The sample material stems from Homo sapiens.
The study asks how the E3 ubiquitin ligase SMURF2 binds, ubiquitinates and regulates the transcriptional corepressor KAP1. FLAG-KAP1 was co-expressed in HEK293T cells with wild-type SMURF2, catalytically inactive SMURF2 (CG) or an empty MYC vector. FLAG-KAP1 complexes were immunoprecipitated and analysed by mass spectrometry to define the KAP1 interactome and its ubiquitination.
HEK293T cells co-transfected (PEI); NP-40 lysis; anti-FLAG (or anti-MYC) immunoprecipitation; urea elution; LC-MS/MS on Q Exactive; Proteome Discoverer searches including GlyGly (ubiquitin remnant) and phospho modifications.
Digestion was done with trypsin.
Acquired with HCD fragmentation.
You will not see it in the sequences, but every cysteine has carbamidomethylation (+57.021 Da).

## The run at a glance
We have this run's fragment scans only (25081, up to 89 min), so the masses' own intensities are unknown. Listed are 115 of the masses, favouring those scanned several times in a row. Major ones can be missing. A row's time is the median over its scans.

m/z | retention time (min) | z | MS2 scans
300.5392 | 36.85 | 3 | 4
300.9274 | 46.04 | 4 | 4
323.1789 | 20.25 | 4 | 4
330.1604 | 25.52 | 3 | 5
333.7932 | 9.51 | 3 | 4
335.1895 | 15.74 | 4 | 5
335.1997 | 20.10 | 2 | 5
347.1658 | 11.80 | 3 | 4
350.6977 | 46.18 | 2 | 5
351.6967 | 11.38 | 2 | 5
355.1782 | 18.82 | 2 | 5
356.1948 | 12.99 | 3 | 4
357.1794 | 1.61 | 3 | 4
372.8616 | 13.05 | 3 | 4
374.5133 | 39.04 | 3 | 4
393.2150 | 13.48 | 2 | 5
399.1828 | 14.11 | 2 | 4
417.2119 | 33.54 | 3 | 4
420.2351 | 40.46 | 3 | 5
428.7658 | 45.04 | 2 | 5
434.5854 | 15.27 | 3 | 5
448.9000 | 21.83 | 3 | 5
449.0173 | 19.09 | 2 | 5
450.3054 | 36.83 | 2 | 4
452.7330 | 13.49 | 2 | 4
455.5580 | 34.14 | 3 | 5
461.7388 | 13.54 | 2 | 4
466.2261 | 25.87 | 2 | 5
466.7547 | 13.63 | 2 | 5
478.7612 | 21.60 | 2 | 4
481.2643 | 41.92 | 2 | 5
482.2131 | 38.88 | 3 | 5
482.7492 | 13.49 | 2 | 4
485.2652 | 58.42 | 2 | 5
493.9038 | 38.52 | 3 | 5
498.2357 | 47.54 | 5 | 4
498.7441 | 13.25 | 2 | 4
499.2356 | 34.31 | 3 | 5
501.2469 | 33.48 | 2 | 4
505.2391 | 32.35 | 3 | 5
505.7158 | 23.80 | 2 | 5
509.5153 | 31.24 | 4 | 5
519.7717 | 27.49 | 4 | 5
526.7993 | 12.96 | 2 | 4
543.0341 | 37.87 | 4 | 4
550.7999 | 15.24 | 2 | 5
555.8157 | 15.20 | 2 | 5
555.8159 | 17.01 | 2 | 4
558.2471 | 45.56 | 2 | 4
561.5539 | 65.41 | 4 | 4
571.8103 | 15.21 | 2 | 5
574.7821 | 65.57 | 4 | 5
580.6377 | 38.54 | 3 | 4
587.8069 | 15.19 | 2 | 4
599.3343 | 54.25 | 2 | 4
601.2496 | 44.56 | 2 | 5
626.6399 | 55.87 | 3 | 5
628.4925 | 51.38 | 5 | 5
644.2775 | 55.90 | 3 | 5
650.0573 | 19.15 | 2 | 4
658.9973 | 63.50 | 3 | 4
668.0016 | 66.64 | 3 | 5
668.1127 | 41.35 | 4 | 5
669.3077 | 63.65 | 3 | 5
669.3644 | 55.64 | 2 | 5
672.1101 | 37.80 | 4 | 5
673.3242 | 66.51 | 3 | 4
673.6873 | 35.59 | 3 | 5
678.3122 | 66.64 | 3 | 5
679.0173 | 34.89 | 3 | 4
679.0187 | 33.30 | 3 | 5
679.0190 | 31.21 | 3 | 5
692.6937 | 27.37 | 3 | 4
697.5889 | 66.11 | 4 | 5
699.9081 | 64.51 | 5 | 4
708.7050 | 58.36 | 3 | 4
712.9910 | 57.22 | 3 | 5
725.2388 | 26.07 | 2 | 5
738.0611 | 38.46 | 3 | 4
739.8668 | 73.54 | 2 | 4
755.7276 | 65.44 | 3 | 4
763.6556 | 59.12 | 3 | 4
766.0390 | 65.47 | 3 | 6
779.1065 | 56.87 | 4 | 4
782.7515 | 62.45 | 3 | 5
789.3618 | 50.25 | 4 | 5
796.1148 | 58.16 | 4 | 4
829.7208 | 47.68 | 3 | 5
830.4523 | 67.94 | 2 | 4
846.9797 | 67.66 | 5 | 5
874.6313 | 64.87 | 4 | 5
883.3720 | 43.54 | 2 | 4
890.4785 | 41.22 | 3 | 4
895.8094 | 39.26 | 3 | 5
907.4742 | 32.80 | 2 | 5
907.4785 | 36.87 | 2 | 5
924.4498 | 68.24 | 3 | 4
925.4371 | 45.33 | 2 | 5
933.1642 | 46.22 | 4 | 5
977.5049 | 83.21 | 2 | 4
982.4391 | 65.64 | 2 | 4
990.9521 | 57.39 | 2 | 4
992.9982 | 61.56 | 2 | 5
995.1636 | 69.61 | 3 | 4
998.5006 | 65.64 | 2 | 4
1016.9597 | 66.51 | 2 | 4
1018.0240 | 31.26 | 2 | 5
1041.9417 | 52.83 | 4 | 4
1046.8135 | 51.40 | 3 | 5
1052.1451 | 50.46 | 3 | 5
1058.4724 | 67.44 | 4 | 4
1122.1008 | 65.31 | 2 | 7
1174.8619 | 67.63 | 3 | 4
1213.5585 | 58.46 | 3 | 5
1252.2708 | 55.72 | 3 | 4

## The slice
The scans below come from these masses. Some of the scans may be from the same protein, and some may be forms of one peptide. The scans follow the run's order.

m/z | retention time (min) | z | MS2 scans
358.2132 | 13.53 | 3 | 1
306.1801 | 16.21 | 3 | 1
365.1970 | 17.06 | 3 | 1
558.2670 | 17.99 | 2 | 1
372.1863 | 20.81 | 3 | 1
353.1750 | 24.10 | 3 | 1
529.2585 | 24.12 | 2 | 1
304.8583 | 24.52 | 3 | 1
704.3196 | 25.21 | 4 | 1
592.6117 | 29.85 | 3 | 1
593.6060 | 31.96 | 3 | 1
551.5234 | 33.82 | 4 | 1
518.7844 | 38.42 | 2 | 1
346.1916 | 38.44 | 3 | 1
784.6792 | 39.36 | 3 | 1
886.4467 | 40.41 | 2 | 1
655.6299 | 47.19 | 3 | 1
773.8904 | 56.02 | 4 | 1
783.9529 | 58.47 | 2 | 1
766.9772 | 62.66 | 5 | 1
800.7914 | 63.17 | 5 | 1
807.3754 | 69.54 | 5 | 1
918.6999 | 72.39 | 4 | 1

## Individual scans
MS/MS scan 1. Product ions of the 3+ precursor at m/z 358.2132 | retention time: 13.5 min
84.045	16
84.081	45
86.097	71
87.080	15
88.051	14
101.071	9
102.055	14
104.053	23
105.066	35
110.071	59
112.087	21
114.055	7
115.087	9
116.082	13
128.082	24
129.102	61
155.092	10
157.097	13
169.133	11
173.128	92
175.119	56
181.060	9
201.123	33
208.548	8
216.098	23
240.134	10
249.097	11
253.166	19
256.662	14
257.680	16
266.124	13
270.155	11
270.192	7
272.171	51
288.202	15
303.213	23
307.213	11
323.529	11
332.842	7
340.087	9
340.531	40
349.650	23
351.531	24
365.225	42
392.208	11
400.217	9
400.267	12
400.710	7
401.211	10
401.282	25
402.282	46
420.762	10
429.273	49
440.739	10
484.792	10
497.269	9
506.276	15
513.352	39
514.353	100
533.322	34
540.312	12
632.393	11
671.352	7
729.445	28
Best hit: SQKPVMVKR
How sure: 0.99
Peak identities: 175.119 -> y1 | 429.273 -> y7^2+ | 402.282 -> y3 | 84.081 -> imm. K-NH3 | 365.225 -> y6^2+ | 533.322 -> y4 | 729.445 -> y6 | 104.053 -> imm. M | 303.213 -> y2 | 216.098 -> b2 | 112.087 -> imm. R-NH3 | 84.045 -> imm. Q-NH3 | 540.312 -> b5 | 632.393 -> y5 | 484.792 -> y8-NH3^2+ | 420.762 -> y7-NH3^2+ | 101.071 -> imm. Q | 671.352 -> b6

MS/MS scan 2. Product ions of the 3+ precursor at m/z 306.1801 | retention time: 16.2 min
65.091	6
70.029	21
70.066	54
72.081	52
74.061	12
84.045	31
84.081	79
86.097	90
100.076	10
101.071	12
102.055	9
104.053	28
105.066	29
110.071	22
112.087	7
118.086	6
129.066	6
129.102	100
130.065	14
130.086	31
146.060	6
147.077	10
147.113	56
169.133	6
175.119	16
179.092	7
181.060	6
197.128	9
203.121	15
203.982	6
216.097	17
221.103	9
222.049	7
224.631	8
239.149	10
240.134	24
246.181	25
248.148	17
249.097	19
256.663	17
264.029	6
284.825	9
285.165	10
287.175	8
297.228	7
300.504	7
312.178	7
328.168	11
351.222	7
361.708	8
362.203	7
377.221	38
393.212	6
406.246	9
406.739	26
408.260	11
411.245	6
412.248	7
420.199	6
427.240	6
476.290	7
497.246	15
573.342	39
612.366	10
Compared with scan 1, this peptide measures about 156.10 Da lighter. Recurring here: that scan's b2. Shifted by that mass: that scan's y2 to 147.113 (y1 here), y3 to 246.181 (y2 here), y4 to 377.221 (y3 here), y5 to 476.290 (y4 here), y6 to 573.342 (y5 here).
Best hit: SQKPVMVK
How sure: 0.99
Peak identities: 129.102 -> y1-H2O | 84.081 -> imm. K-NH3 | 147.113 -> y1 | 70.066 -> imm. P | 72.081 -> imm. V | 573.342 -> y5 | 377.221 -> y3 | 130.086 -> y1-NH3 | 84.045 -> imm. Q-NH3 | 104.053 -> imm. M | 406.739 -> y7-NH3^2+ | 246.181 -> y2 | 216.097 -> b2 | 74.061 -> y1^2+ | 101.071 -> imm. Q | 328.168 -> internal PVM | 287.175 -> y5^2+ | 351.222 -> y6^2+ | 476.290 -> y4 | 300.504 -> precursor-NH3^3+ | 427.240 -> internal PVMV

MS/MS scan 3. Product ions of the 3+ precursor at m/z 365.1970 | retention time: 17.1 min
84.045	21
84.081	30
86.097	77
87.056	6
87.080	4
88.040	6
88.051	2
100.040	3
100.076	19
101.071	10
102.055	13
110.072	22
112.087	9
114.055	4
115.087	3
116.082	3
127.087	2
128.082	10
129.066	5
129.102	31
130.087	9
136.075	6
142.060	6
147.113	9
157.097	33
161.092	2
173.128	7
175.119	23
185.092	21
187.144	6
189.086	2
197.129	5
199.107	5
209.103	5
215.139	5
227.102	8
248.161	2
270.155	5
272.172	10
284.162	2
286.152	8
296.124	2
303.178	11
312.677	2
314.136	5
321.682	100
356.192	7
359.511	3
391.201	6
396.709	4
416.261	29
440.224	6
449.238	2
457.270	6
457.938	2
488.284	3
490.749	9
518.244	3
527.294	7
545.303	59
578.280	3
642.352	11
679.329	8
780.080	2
Best hit: ITSLTEHHR
How sure: 0.99
Peak identities: 86.097 -> imm. L/I | 175.119 -> y1 | 110.072 -> imm. H | 84.045 -> imm. E-H2O | 102.055 -> imm. E | 490.749 -> y8^2+ | 112.087 -> imm. R-NH3 | 679.329 -> y5 | 440.224 -> y7^2+ | 187.144 -> a2 | 197.129 -> b2-H2O | 215.139 -> b2 | 396.709 -> y6^2+ | 578.280 -> y4 | 449.238 -> y3 | 284.162 -> b3-H2O

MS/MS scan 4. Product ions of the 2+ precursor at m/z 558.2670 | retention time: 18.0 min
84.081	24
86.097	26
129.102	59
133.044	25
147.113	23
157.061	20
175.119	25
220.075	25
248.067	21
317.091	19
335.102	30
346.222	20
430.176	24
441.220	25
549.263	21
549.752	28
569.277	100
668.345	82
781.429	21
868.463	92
Best hit: CSSLVQHER
How sure: 0.99
Peak identities: 569.277 -> y4 | 868.463 -> y7 | 668.345 -> y5 | 335.102 -> b3 | 549.752 -> precursor-NH3^2+ | 86.097 -> imm. L/I | 220.075 -> a2 | 133.044 -> a1 | 441.220 -> y3 | 175.119 -> y1 | 430.176 -> b4-H2O | 549.263 -> precursor-H2O^2+ | 781.429 -> y6 | 248.067 -> b2 | 317.091 -> b3-H2O

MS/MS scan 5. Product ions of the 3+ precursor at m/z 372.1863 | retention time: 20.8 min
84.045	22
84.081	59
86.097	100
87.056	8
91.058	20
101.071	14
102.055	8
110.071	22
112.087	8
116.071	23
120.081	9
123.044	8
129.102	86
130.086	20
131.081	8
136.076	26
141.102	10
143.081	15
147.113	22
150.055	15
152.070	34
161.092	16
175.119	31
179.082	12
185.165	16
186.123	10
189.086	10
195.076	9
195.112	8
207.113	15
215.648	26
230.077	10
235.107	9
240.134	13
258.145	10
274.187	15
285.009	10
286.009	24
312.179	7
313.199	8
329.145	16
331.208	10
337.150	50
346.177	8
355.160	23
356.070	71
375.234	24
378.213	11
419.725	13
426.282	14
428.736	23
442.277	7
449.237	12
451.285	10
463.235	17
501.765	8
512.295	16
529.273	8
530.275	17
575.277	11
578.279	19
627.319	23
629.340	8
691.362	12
Best hit: STSFIEHHR as its M+1 isotope
How sure: 0.95
Peak identities: 86.097 -> imm. L/I | 175.119 -> y1 | 110.071 -> imm. H | 84.045 -> imm. E-H2O | 578.279 -> y4 | 463.235 -> y7^2+ | 161.092 -> a2 | 449.237 -> y3 | 691.362 -> y5 | 189.086 -> b2 | 120.081 -> imm. F | 112.087 -> imm. R-NH3 | 102.055 -> imm. E | 312.179 -> y2

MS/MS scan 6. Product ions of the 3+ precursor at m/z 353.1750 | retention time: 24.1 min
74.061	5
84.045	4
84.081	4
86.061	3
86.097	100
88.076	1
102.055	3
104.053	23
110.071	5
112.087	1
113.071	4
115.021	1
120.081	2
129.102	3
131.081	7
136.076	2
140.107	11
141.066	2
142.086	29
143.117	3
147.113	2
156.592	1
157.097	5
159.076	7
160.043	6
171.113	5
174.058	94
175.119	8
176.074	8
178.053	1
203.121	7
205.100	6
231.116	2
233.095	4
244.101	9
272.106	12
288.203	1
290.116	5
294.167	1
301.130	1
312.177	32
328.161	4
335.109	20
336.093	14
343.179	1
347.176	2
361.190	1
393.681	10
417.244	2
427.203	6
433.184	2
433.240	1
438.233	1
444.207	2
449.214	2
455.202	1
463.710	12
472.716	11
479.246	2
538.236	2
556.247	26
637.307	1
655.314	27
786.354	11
Best hit: IGTMVEDHR
How sure: 0.99
Peak identities: 86.097 -> imm. L/I | 312.177 -> y2 | 655.314 -> y5 | 556.247 -> y4 | 104.053 -> imm. M | 463.710 -> y8-H2O^2+ | 272.106 -> internal GTM-H2O | 786.354 -> y6 | 472.716 -> y8^2+ | 393.681 -> y6^2+ | 175.119 -> y1 | 131.081 -> internal GT-CO | 159.076 -> internal GT | 203.121 -> internal MV-CO | 205.100 -> y3-H2O^2+ | 427.203 -> y3 | 74.061 -> imm. T | 290.116 -> internal GTM | 171.113 -> b2 | 110.071 -> imm. H | 328.161 -> y5^2+ | 84.045 -> imm. E-H2O | 233.095 -> internal TM | 143.117 -> a2 | 102.055 -> imm. E | 538.236 -> y4-H2O | 444.207 -> y7^2+ | 231.116 -> internal MV | 141.066 -> internal GT-H2O | 637.307 -> y5-H2O | 294.167 -> y2-H2O | 112.087 -> imm. R-NH3 | 156.592 -> y2^2+

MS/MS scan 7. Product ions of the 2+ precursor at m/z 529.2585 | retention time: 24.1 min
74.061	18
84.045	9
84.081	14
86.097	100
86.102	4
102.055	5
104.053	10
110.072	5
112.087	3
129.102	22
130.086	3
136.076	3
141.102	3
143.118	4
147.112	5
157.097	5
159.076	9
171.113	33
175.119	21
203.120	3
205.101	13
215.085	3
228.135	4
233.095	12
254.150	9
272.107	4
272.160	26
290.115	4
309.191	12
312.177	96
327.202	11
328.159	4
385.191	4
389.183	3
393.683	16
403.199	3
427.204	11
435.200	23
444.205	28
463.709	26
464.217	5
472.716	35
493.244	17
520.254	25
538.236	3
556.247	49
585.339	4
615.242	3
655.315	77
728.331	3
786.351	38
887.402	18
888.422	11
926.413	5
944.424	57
The same neutral mass as scan 6, at another charge and at about the same time. Recurring here: scan 6's y3, y4, y5, y5^2+, y6, y6^2+, y7^2+ and y8^2+.
Best hit: IGTMVEDHR
How sure: 0.99
Peak identities: 86.097 -> imm. L/I | 312.177 -> y2 | 655.315 -> y5 | 944.424 -> y8 | 556.247 -> y4 | 786.351 -> y6 | 472.716 -> y8^2+ | 171.113 -> b2 | 444.205 -> y7^2+ | 272.160 -> b3 | 463.709 -> y8-H2O^2+ | 520.254 -> precursor-H2O^2+ | 435.200 -> y7-H2O^2+ | 175.119 -> y1 | 887.402 -> y7 | 74.061 -> imm. T | 393.683 -> y6^2+ | 205.101 -> internal TM-CO | 233.095 -> internal TM | 427.204 -> y3 | 104.053 -> imm. M | 254.150 -> b3-H2O | 84.045 -> imm. E-H2O | 159.076 -> internal GT | 102.055 -> imm. E | 110.072 -> imm. H | 926.413 -> y8-H2O | 143.118 -> a2 | 272.107 -> internal GTM-H2O | 290.115 -> internal GTM | 385.191 -> b4-H2O | 328.159 -> y5^2+ | 389.183 -> internal GTMV | 728.331 -> b7-H2O | 215.085 -> internal TM-H2O | 403.199 -> b4 | 538.236 -> y4-H2O | 112.087 -> imm. R-NH3

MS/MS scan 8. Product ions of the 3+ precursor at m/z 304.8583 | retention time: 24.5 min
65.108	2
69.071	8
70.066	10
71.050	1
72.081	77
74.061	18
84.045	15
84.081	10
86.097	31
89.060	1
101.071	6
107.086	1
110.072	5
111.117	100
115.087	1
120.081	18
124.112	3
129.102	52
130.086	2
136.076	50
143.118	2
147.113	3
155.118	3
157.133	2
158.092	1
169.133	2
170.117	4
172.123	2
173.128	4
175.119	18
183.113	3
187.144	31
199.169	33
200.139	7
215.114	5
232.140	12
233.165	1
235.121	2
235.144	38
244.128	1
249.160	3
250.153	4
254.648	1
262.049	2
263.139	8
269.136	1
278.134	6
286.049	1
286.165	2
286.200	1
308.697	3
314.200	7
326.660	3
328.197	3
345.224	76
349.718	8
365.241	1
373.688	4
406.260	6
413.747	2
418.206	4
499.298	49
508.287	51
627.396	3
Best hit: TLAKPNIR
How sure: 0.99
Peak identities: 499.298 -> y4 | 187.144 -> a2 | 86.097 -> imm. L/I | 74.061 -> a1 | 175.119 -> y1 | 70.066 -> imm. P | 84.081 -> imm. K-NH3 | 349.718 -> y6^2+ | 314.200 -> y5^2+ | 406.260 -> y7^2+ | 250.153 -> y4^2+ | 627.396 -> y5 | 158.092 -> y1-NH3

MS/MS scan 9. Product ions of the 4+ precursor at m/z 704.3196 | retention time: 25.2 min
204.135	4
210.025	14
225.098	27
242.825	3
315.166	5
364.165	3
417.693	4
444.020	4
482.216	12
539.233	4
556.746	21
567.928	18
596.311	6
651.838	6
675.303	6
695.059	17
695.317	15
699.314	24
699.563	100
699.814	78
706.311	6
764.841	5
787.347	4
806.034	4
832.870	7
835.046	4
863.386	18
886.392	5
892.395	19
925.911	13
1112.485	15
Best hit: HSSSLGQHENAHTGEKPYQCSLCGK as its M+2 isotope
How sure: 0.85
Other possibilities: anything else (0.15)
Peak identities: 699.563 -> precursor-NH3^4+ | 699.814 -> precursor-NH3^4+ iso1 | 225.098 -> b2 | 699.314 -> precursor-H2O^4+ | 556.746 -> y9^2+ | 892.395 -> y24^3+ | 863.386 -> y23^3+ | 1112.485 -> y9 | 482.216 -> b9^2+ | 832.870 -> y14^2+ | 706.311 -> y6-H2O | 315.166 -> internal GEK | 204.135 -> y2 | 417.693 -> b8^2+ | 539.233 -> b10^2+ | 364.165 -> y3

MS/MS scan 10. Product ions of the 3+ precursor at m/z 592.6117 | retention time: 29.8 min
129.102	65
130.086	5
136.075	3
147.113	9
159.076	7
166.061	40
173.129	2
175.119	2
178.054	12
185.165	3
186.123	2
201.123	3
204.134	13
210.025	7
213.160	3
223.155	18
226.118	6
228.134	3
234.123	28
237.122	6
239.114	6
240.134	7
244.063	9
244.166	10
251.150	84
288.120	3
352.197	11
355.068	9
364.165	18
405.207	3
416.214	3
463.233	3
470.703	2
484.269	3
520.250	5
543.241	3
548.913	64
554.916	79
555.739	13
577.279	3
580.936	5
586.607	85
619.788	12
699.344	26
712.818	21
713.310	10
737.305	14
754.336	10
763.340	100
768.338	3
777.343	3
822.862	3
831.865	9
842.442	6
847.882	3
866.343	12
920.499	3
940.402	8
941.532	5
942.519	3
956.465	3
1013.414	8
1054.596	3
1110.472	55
Best hit: IHTGEKPFECNVCGK
How sure: 0.99
Peak identities: 763.340 -> y13^2+ | 586.607 -> precursor-H2O^3+ | 251.150 -> b2 | 554.916 -> y14^3+ | 129.102 -> y1-H2O | 1110.472 -> y9 | 712.818 -> y12^2+ | 223.155 -> a2 | 364.165 -> y3 | 737.305 -> y6 | 555.739 -> y9^2+ | 204.134 -> y2 | 866.343 -> y7 | 619.788 -> y10^2+ | 352.197 -> b3 | 754.336 -> y13-H2O^2+ | 147.113 -> y1 | 831.865 -> y14^2+ | 1013.414 -> y8 | 159.076 -> internal TG | 239.114 -> internal HT | 520.250 -> b5-H2O | 130.086 -> y1-NH3 | 577.279 -> y5 | 463.233 -> y4 | 416.214 -> internal TGEK | 288.120 -> internal TGE | 822.862 -> y14-H2O^2+ | 186.123 -> y2-H2O

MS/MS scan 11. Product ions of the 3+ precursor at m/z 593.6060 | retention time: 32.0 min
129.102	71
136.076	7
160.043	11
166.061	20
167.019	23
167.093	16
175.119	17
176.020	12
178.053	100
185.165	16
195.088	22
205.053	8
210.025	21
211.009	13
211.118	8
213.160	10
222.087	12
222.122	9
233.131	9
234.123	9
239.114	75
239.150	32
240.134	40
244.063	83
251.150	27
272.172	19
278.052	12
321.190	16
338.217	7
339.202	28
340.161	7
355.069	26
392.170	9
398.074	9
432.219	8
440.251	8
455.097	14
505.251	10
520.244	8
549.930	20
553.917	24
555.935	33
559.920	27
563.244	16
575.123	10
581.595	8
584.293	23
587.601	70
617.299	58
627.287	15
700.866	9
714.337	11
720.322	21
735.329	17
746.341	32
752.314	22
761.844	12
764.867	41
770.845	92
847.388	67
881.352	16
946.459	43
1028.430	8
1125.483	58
Best hit: THTGEKPFECSICGR
How sure: 0.99
Peak identities: 770.845 -> y13^2+ | 239.114 -> b2 | 587.601 -> precursor-H2O^3+ | 1125.483 -> y9 | 559.920 -> y14^3+ | 752.314 -> y6 | 720.322 -> y12^2+ | 175.119 -> y1 | 881.352 -> y7 | 563.244 -> y9^2+ | 627.287 -> y10^2+ | 761.844 -> y13-H2O^2+ | 505.251 -> y4 | 392.170 -> y3 | 211.118 -> a2 | 1028.430 -> y8 | 340.161 -> b3

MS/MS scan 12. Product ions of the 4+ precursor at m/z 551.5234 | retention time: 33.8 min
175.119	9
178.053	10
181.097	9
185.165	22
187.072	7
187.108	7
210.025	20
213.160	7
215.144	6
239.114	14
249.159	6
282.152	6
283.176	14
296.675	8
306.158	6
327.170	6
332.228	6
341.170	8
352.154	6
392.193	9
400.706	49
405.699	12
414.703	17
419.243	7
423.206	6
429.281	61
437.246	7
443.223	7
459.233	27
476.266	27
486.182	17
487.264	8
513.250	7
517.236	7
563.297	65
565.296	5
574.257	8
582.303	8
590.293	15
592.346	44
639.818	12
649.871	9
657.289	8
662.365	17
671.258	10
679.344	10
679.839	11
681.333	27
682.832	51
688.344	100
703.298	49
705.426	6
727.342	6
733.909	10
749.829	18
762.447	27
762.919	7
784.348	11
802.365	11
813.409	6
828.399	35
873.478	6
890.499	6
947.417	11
Best hit: THKGEGAFPN(deam)GTDQGIYPGKK
How sure: 0.98
Peak identities: 688.344 -> y13^2+ | 429.281 -> y4 | 592.346 -> y5 | 828.399 -> b8 | 459.233 -> y13^3+ | 762.447 -> y7 | 681.333 -> b7 | 749.829 -> b15^2+ | 486.182 -> internal PN(deam)GTD | 414.703 -> b8^2+ | 239.114 -> b2 | 283.176 -> internal PGK | 405.699 -> b8-H2O^2+ | 639.818 -> y12^2+ | 679.839 -> y13-NH3^2+ | 679.344 -> y13-H2O^2+ | 657.289 -> b13^2+ | 296.675 -> y5^2+ | 341.170 -> b7^2+ | 582.303 -> y11^2+ | 187.072 -> internal GE | 437.246 -> y8-NH3^2+ | 215.144 -> y4^2+ | 332.228 -> y3 | 705.426 -> y6 | 873.478 -> y8-NH3 | 890.499 -> y8

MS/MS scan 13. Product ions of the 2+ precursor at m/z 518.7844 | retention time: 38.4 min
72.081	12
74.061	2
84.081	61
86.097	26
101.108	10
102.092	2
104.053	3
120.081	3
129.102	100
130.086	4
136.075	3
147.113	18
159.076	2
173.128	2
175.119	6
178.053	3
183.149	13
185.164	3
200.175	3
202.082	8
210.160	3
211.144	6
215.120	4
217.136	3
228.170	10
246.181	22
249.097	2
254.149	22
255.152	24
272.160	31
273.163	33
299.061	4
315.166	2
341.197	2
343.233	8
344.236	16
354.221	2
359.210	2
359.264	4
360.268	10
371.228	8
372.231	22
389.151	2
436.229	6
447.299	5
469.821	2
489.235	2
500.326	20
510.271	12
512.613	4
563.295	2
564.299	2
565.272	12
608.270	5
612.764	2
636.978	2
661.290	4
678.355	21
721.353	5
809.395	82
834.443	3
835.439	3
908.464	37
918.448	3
Best hit: KVMLENFR
How sure: 0.99
Peak identities: 809.395 -> y6 | 84.081 -> imm. K-NH3 | 908.464 -> y7 | 86.097 -> imm. L/I | 678.355 -> y5 | 565.272 -> y4 | 510.271 -> precursor-NH3^2+ | 72.081 -> imm. V | 228.170 -> b2 | 101.108 -> a1 | 211.144 -> b2-NH3 | 175.119 -> y1 | 436.229 -> y3 | 210.160 -> b2-H2O | 104.053 -> imm. M | 200.175 -> a2 | 120.081 -> imm. F | 359.210 -> b3 | 341.197 -> b3-H2O

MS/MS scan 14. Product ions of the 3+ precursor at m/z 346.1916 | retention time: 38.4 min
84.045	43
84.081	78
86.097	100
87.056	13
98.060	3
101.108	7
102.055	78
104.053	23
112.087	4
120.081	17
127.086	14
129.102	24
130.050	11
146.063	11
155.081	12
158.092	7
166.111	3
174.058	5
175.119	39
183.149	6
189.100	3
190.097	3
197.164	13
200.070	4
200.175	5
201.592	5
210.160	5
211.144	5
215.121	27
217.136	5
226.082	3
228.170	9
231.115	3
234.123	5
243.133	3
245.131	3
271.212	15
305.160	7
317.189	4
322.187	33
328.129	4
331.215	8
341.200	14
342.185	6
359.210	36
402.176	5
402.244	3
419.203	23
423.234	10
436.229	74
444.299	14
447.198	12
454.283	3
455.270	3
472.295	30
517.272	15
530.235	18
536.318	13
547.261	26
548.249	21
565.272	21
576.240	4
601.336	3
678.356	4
Same neutral mass as scan 13, in a different charge state and at about the same time. Shared peaks include that scan's b2, b3, y1, y3, y4 and y5.
Best hit: KVMLENFR
How sure: 0.99
Peak identities: 86.097 -> imm. L/I | 84.081 -> imm. K-NH3 | 102.055 -> imm. E | 436.229 -> y3 | 84.045 -> imm. E-H2O | 175.119 -> y1 | 359.210 -> b3 | 322.187 -> y2 | 472.295 -> b4 | 547.261 -> y4-H2O | 104.053 -> imm. M | 419.203 -> y3-NH3 | 565.272 -> y4 | 548.249 -> y4-NH3 | 120.081 -> imm. F | 341.200 -> b3-H2O | 444.299 -> a4 | 87.056 -> imm. N | 228.170 -> b2 | 331.215 -> a3 | 101.108 -> a1 | 158.092 -> y1-NH3 | 305.160 -> y2-NH3 | 342.185 -> b3-NH3 | 210.160 -> b2-H2O | 217.136 -> internal ML-CO | 211.144 -> b2-NH3 | 200.175 -> a2 | 678.356 -> y5 | 112.087 -> imm. R-NH3 | 454.283 -> b4-H2O | 245.131 -> internal ML | 231.115 -> internal VM | 601.336 -> b5 | 455.270 -> b4-NH3 | 243.133 -> internal LE

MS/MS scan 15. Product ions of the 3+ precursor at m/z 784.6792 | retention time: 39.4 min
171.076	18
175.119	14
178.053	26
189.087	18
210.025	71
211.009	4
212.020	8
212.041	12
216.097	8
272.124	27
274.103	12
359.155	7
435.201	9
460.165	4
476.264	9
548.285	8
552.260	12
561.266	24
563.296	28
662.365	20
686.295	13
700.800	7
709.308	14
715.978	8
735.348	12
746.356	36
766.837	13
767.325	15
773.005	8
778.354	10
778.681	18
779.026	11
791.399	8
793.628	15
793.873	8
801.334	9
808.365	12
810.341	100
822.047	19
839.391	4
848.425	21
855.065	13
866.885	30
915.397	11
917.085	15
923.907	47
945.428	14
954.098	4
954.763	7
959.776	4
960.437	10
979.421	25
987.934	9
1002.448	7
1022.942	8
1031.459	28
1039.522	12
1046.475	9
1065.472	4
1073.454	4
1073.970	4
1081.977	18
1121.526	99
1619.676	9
Best hit: STTSQNISDENQTHEMIMER as its M+1 isotope
How sure: 0.99
Peak identities: 810.341 -> y13^2+ | 923.907 -> y15^2+ | 866.885 -> y14^2+ | 1031.459 -> y17^2+ | 272.124 -> b3-H2O | 979.421 -> y16-NH3^2+ | 189.087 -> b2 | 171.076 -> b2-H2O | 1081.977 -> y18^2+ | 945.428 -> y7 | 175.119 -> y1 | 709.308 -> y11^2+ | 808.365 -> y6 | 915.397 -> y15-NH3^2+ | 801.334 -> y13-H2O^2+ | 987.934 -> y16^2+ | 1046.475 -> y8 | 1619.676 -> y13 | 435.201 -> y3 | 1022.942 -> y17-NH3^2+ | 216.097 -> internal SQ | 548.285 -> y4 | 359.155 -> b4-H2O | 700.800 -> y11-NH3^2+ | 1073.454 -> y18-NH3^2+

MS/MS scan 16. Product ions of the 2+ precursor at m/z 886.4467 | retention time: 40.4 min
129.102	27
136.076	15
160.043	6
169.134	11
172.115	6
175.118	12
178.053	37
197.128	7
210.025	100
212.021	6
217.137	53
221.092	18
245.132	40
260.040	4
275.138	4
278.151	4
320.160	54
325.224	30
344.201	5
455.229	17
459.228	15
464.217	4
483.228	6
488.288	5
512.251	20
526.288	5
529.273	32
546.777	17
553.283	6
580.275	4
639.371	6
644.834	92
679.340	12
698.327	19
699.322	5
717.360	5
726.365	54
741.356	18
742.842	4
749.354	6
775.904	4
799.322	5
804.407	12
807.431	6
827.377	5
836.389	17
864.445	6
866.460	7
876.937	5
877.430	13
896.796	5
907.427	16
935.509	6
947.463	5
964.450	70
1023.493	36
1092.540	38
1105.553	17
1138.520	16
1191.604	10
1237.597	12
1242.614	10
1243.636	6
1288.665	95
Best hit: YGVYPVKGASGYPGAER as its M+1 isotope
How sure: 0.99
Peak identities: 1288.665 -> y13 | 644.834 -> y13^2+ | 964.450 -> y10 | 320.160 -> b3 | 726.365 -> y14^2+ | 1092.540 -> y11 | 529.273 -> y5 | 325.224 -> internal PVK | 512.251 -> y5-NH3 | 221.092 -> b2 | 546.777 -> y11^2+ | 455.229 -> a4 | 836.389 -> y8 | 907.427 -> y9 | 136.076 -> imm. Y | 877.430 -> precursor-NH3^2+ | 175.118 -> y1 | 679.340 -> b6 | 804.407 -> y16^2+ | 169.134 -> internal PV-CO | 1242.614 -> b12 | 1191.604 -> y12 | 197.128 -> internal PV | 483.228 -> b4 | 864.445 -> b8 | 807.431 -> b7 | 935.509 -> b9 | 749.354 -> y7 | 717.360 -> y14-H2O^2+ | 488.288 -> internal YPVK | 876.937 -> precursor-H2O^2+ | 775.904 -> y15^2+ | 580.275 -> b5

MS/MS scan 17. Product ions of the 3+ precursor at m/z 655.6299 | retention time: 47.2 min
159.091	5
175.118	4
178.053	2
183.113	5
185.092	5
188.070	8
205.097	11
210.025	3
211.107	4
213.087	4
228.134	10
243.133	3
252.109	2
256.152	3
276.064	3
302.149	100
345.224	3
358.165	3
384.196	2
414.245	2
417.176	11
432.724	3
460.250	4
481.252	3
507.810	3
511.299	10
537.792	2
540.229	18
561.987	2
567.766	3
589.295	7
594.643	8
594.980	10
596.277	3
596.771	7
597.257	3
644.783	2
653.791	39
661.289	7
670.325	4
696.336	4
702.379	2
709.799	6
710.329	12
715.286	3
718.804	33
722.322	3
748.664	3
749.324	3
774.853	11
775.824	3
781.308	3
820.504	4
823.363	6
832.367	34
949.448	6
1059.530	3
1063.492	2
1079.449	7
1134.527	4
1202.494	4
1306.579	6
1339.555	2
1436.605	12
Best hit: LNPHRESDGGAGDLEDPW
How sure: 0.99
Peak identities: 302.149 -> y2 | 653.791 -> b13^2+ | 832.367 -> b16^2+ | 710.329 -> b14^2+ | 417.176 -> y3 | 774.853 -> b15^2+ | 205.097 -> y1 | 228.134 -> b2 | 949.448 -> b8 | 1306.579 -> b13 | 823.363 -> b16-H2O^2+ | 159.091 -> imm. W | 185.092 -> internal DP-CO | 1134.527 -> b11 | 211.107 -> b2-NH3 | 213.087 -> internal DP | 722.322 -> internal PHRESD | 596.277 -> b12^2+ | 567.766 -> b11^2+ | 243.133 -> internal LE | 644.783 -> b13-H2O^2+ | 1063.492 -> b10

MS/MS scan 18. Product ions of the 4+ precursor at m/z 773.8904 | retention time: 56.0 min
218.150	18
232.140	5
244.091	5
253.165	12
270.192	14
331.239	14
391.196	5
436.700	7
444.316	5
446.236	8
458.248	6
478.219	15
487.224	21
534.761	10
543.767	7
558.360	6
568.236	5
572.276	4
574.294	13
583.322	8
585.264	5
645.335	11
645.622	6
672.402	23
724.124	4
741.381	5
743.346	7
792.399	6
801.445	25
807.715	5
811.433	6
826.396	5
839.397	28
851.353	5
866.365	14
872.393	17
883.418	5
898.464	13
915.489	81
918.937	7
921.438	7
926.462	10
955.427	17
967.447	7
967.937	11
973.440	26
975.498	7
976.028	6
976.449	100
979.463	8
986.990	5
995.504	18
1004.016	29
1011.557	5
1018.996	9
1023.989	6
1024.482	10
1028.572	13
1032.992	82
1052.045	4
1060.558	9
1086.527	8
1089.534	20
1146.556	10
Best hit: IRPSECETLGSNLGHNADLLNENNILAK
How sure: 0.99
Peak identities: 976.449 -> b18^2+ | 1032.992 -> b19^2+ | 915.489 -> y8 | 1004.016 -> y19^2+ | 973.440 -> b8 | 801.445 -> y7 | 672.402 -> y6 | 487.224 -> b8^2+ | 1089.534 -> b20^2+ | 995.504 -> y19-NH3^2+ | 218.150 -> y2 | 872.393 -> b7 | 955.427 -> b8-H2O | 478.219 -> b8-H2O^2+ | 270.192 -> b2 | 898.464 -> y8-NH3 | 1028.572 -> y9 | 253.165 -> b2-NH3 | 967.937 -> b18-NH3^2+ | 1146.556 -> b21^2+ | 534.761 -> b9-H2O^2+ | 1024.482 -> b19-NH3^2+ | 1060.558 -> y20^2+ | 583.322 -> b5 | 1086.527 -> b9 | 921.438 -> b25^3+ | 975.498 -> y18^2+ | 543.767 -> b9^2+ | 918.937 -> b17^2+ | 967.447 -> b18-H2O^2+ | 436.700 -> b7^2+ | 743.346 -> b6 | 558.360 -> y5 | 1023.989 -> b19-H2O^2+ | 458.248 -> y8^2+ | 883.418 -> b16^2+ | 444.316 -> y4 | 807.715 -> b22^3+ | 826.396 -> b15^2+ | 244.091 -> internal NE | 1052.045 -> y20-NH3^2+ | 572.276 -> b10^2+

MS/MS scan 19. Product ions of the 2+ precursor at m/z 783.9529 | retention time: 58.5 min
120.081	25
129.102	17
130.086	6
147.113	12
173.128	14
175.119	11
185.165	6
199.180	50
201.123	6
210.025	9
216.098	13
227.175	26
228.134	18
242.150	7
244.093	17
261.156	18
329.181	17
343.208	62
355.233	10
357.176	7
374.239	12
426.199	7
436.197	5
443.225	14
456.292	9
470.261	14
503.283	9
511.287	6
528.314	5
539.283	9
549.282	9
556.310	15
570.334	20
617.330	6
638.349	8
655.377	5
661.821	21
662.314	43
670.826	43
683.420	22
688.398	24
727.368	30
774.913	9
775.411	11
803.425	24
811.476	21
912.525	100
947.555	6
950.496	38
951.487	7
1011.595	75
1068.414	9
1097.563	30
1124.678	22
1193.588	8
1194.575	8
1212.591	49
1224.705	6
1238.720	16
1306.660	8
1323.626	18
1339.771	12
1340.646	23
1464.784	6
Best hit: LNTNLVTQLNIPAR
How sure: 0.99
Peak identities: 912.525 -> y8 | 1011.595 -> y9 | 343.208 -> y3 | 1124.678 -> y10 | 683.420 -> y6 | 811.476 -> y7 | 570.334 -> y5 | 228.134 -> b2 | 329.181 -> b3 | 1238.720 -> y11 | 556.310 -> b5 | 443.225 -> b4 | 1339.771 -> y12 | 175.119 -> y1 | 539.283 -> b5-NH3 | 456.292 -> y4 | 638.349 -> b6-NH3 | 426.199 -> b4-NH3 | 1224.705 -> b11 | 528.314 -> a5 | 655.377 -> b6

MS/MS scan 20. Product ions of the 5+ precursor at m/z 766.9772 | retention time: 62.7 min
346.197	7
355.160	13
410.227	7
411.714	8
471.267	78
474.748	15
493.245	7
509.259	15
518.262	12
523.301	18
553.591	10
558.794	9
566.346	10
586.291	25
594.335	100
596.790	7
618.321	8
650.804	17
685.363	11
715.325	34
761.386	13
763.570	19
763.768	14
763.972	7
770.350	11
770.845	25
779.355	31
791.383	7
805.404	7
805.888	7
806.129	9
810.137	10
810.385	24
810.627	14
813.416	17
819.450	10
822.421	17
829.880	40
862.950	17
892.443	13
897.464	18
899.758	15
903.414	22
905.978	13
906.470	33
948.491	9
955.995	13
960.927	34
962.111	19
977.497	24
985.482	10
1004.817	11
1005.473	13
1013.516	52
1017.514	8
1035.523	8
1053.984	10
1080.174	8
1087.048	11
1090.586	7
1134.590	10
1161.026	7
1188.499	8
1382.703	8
Best hit: RPPTAAPQESVTFKDVSVDFTQEEWYHVDPAQR
How sure: 0.99
Peak identities: 594.335 -> b6 | 471.267 -> y4 | 1013.516 -> b19^2+ | 829.880 -> y13^2+ | 960.927 -> y15^2+ | 715.325 -> y11^2+ | 906.470 -> b17^2+ | 779.355 -> y12^2+ | 770.845 -> y12-NH3^2+ | 586.291 -> y5 | 903.414 -> y14^2+ | 763.570 -> precursor-NH3^5+ | 523.301 -> b5 | 897.464 -> b17-H2O^2+ | 813.416 -> b15^2+ | 822.421 -> y7 | 862.950 -> b16^2+ | 650.804 -> y10^2+ | 899.758 -> y22^3+ | 509.259 -> b10-H2O^2+ | 474.748 -> b9^2+ | 763.768 -> precursor-NH3^5+ iso1 | 955.995 -> b18^2+ | 355.160 -> internal PQE | 518.262 -> b10^2+ | 685.363 -> y6 | 770.350 -> y12-H2O^2+ | 1087.048 -> b20^2+ | 1134.590 -> b11 | 819.450 -> b8 | 1053.984 -> y17^2+ | 985.482 -> y8 | 553.591 -> y13^3+ | 558.794 -> b11-H2O^2+ | 948.491 -> b9 | 618.321 -> b12^2+ | 1017.514 -> b10-H2O | 1035.523 -> b10 | 1382.703 -> b13 | 411.714 -> y7^2+ | 410.227 -> b8^2+ | 763.972 -> precursor-NH3^5+ iso2 | 493.245 -> y8^2+ | 1161.026 -> y19^2+ | 346.197 -> b7^2+

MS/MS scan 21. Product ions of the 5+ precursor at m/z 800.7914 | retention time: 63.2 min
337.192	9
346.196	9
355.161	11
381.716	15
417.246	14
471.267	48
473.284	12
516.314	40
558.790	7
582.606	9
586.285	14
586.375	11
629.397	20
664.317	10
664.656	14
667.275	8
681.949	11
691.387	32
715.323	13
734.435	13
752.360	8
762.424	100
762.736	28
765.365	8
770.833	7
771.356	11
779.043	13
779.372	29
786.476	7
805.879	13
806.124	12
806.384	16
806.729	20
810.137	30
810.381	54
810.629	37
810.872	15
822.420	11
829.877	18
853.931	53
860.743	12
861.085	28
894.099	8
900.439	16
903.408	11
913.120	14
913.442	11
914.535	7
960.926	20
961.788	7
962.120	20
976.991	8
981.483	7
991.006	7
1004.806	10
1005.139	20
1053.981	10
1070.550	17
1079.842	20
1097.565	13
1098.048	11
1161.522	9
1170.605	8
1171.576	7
Best hit: APRPPTAAPQESVTFKDVSVDFTQEEWYHVDPAQR as its M+1 isotope
How sure: 0.80
Other possibilities: anything else (0.20)
Peak identities: 762.424 -> b8 | 471.267 -> y4 | 691.387 -> b7 | 1079.842 -> y27^3+ | 960.926 -> y15^2+ | 962.120 -> y24^3+ iso1 | 1005.139 -> y25^3+ iso1 | 829.877 -> y13^2+ | 900.439 -> b25^3+ | 381.716 -> b8^2+ | 586.285 -> y5 | 715.323 -> y11^2+ | 1097.565 -> b21^2+ | 903.408 -> y14^2+ | 822.420 -> y7 | 355.161 -> internal PQE | 1053.981 -> y17^2+ | 1004.806 -> y25^3+ | 337.192 -> b7-H2O^2+ | 346.196 -> b7^2+ | 770.833 -> y12-NH3^2+ | 1171.576 -> y9 | 961.788 -> y24^3+ | 558.790 -> b11^2+

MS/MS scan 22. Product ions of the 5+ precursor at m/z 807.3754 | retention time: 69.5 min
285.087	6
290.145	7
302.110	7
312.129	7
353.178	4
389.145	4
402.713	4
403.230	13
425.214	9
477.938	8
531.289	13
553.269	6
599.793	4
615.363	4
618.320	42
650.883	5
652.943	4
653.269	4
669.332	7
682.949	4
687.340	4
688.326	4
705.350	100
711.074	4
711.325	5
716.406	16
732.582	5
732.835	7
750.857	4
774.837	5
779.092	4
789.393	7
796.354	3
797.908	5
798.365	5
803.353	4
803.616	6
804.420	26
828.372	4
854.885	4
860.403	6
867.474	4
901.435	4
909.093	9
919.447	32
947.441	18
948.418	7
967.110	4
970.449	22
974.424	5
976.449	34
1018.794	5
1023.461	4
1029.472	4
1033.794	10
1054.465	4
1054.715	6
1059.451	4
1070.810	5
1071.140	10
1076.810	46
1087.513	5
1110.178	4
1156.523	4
Best hit: SSHLQQDVSEVSHCTHDLLHATLEDSWDVSSQLDR as its M+1 isotope
How sure: 0.99
Peak identities: 705.350 -> y6 | 1076.810 -> b28^3+ | 618.320 -> y5 | 976.449 -> b26^3+ | 919.447 -> y8 | 804.420 -> y7 | 947.441 -> b25^3+ | 531.289 -> y4 | 403.230 -> y3 | 909.093 -> b24^3+ | 425.214 -> b4 | 290.145 -> y2 | 312.129 -> b3 | 553.269 -> b5 | 974.424 -> b17^2+ | 1087.513 -> b19^2+ | 688.326 -> y6-NH3 | 901.435 -> y8-H2O | 687.340 -> y6-H2O | 389.145 -> internal DSW | 402.713 -> y7^2+ | 828.372 -> b22^3+ | 353.178 -> y6^2+ | 796.354 -> b7

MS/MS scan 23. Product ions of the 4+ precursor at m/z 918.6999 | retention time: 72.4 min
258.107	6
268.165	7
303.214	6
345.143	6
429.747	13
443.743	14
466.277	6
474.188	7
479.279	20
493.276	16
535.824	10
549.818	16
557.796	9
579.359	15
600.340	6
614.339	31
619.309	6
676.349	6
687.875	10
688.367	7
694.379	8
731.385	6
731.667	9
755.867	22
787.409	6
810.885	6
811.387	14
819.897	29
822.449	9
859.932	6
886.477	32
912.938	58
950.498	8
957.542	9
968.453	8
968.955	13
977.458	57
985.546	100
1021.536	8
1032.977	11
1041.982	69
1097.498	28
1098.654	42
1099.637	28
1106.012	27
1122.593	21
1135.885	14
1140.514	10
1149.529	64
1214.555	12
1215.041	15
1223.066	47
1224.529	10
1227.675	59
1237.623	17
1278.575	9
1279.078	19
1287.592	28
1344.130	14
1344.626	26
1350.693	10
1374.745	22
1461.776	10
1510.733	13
Best hit: GPLTFRDVVIEFSQEEWQCLDTAQQDLYRK
How sure: 0.99
Peak identities: 985.546 -> b9 | 1041.982 -> y16^2+ | 1149.529 -> y18^2+ | 1227.675 -> b11 | 912.938 -> y14^2+ | 977.458 -> y15^2+ | 1223.066 -> y19^2+ | 886.477 -> b8 | 614.339 -> b11^2+ | 819.897 -> y13^2+ | 1287.592 -> y20^2+ | 1097.498 -> y17-NH3^2+ | 1106.012 -> y17^2+ | 1344.626 -> y21^2+ iso1 | 755.867 -> y12^2+ | 1374.745 -> b12 | 1122.593 -> y9 | 1279.078 -> y20-NH3^2+ | 1237.623 -> y10 | 493.276 -> b9^2+ | 549.818 -> b10^2+ | 579.359 -> y4 | 443.743 -> b8^2+ | 811.387 -> y13-NH3^2+ | 1344.130 -> y21^2+ | 968.955 -> y15-NH3^2+ | 1510.733 -> y12 | 1214.555 -> y19-NH3^2+ | 1032.977 -> y16-H2O^2+ | 687.875 -> b12^2+ | 1350.693 -> y11 | 1140.514 -> y18-H2O^2+ | 1461.776 -> b13 | 822.449 -> y6 | 1278.575 -> y20-H2O^2+ | 968.453 -> y15-H2O^2+ | 1021.536 -> y8 | 694.379 -> y5 | 950.498 -> y7 | 268.165 -> b3 | 810.885 -> y13-H2O^2+ | 619.309 -> y10^2+ | 859.932 -> b15^2+ | 787.409 -> b7 | 345.143 -> internal SQE | 303.214 -> y2 | 731.385 -> b13^2+ | 466.277 -> y3 | 258.107 -> internal QE

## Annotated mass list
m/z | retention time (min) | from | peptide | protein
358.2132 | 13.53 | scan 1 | SQKPVMVKR | RPL28
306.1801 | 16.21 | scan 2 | SQKPVMVK | RPL28
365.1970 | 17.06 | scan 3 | ITSLTEHHR | ZNF713
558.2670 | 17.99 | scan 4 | CSSLVQHER | ZFP90
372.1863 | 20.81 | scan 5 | STSFIEHHR as its M+1 isotope | ZFP90
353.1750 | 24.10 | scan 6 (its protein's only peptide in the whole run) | IGTMVEDHR | ZNF562 (rests on one peptide)
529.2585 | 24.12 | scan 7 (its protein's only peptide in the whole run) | IGTMVEDHR | ZNF562 (rests on one peptide)
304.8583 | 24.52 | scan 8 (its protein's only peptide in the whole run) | TLAKPNIR | HADHB (rests on one peptide)
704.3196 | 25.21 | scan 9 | HSSSLGQHENAHTGEKPYQCSLCGK as its M+2 isotope | ZFP90
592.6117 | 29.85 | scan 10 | IHTGEKPFECNVCGK | ZFP90
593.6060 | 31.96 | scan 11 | THTGEKPFECSICGR | ZFP90
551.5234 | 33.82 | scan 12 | THKGEGAFPN(deam)GTDQGIYPGKK | ZFP90
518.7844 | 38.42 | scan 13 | KVMLENFR | ZNF738
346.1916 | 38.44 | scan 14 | KVMLENFR | ZNF738
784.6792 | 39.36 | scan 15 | STTSQNISDENQTHEMIMER as its M+1 isotope | ZNF713
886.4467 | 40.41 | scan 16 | YGVYPVKGASGYPGAER as its M+1 isotope | ZNF738
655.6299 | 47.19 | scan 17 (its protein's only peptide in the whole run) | LNPHRESDGGAGDLEDPW | PPM1B (rests on one peptide)
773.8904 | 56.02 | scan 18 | IRPSECETLGSNLGHNADLLNENNILAK | ZFP90
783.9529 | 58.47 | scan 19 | LNTNLVTQLNIPAR | ZFP90
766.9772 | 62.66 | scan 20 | RPPTAAPQESVTFKDVSVDFTQEEWYHVDPAQR | ZFP90
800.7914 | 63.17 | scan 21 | APRPPTAAPQESVTFKDVSVDFTQEEWYHVDPAQR as its M+1 isotope (uncertain) | ZFP90, if the peptide is right
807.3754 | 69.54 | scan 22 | SSHLQQDVSEVSHCTHDLLHATLEDSWDVSSQLDR as its M+1 isotope | ZFP90
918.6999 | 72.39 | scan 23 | GPLTFRDVVIEFSQEEWQCLDTAQQDLYRK | ZNF738

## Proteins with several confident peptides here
- Scans 1 and 2: 2 peptides of Large ribosomal subunit protein eL28 (RPL28, P46779). These scans cover residues 120-128 of its 137 residues.
- Scans 3 and 15: 2 peptides of Zinc finger protein 713 (ZNF713, Q8N859). These scans cover residues 113-132 and 354-362 of its 443 residues.
- Scans 4, 5, 9, 10, 11, 12, 18, 19, 20 and 22: 10 peptides of Zinc finger protein 90 homolog (ZFP90, Q8TF47). These scans cover residues 4-36, 95-129, 166-207, 232-252, 275-289, 293-317, 378-401 and 509-517 of its 636 residues. Scan 21 may belong here too.
- Scans 13, 14, 16 and 23: 3 peptides of Zinc finger protein 738 (ZNF738, Q8NE65). These scans cover residues 6-22 and 33-69 of its 375 residues.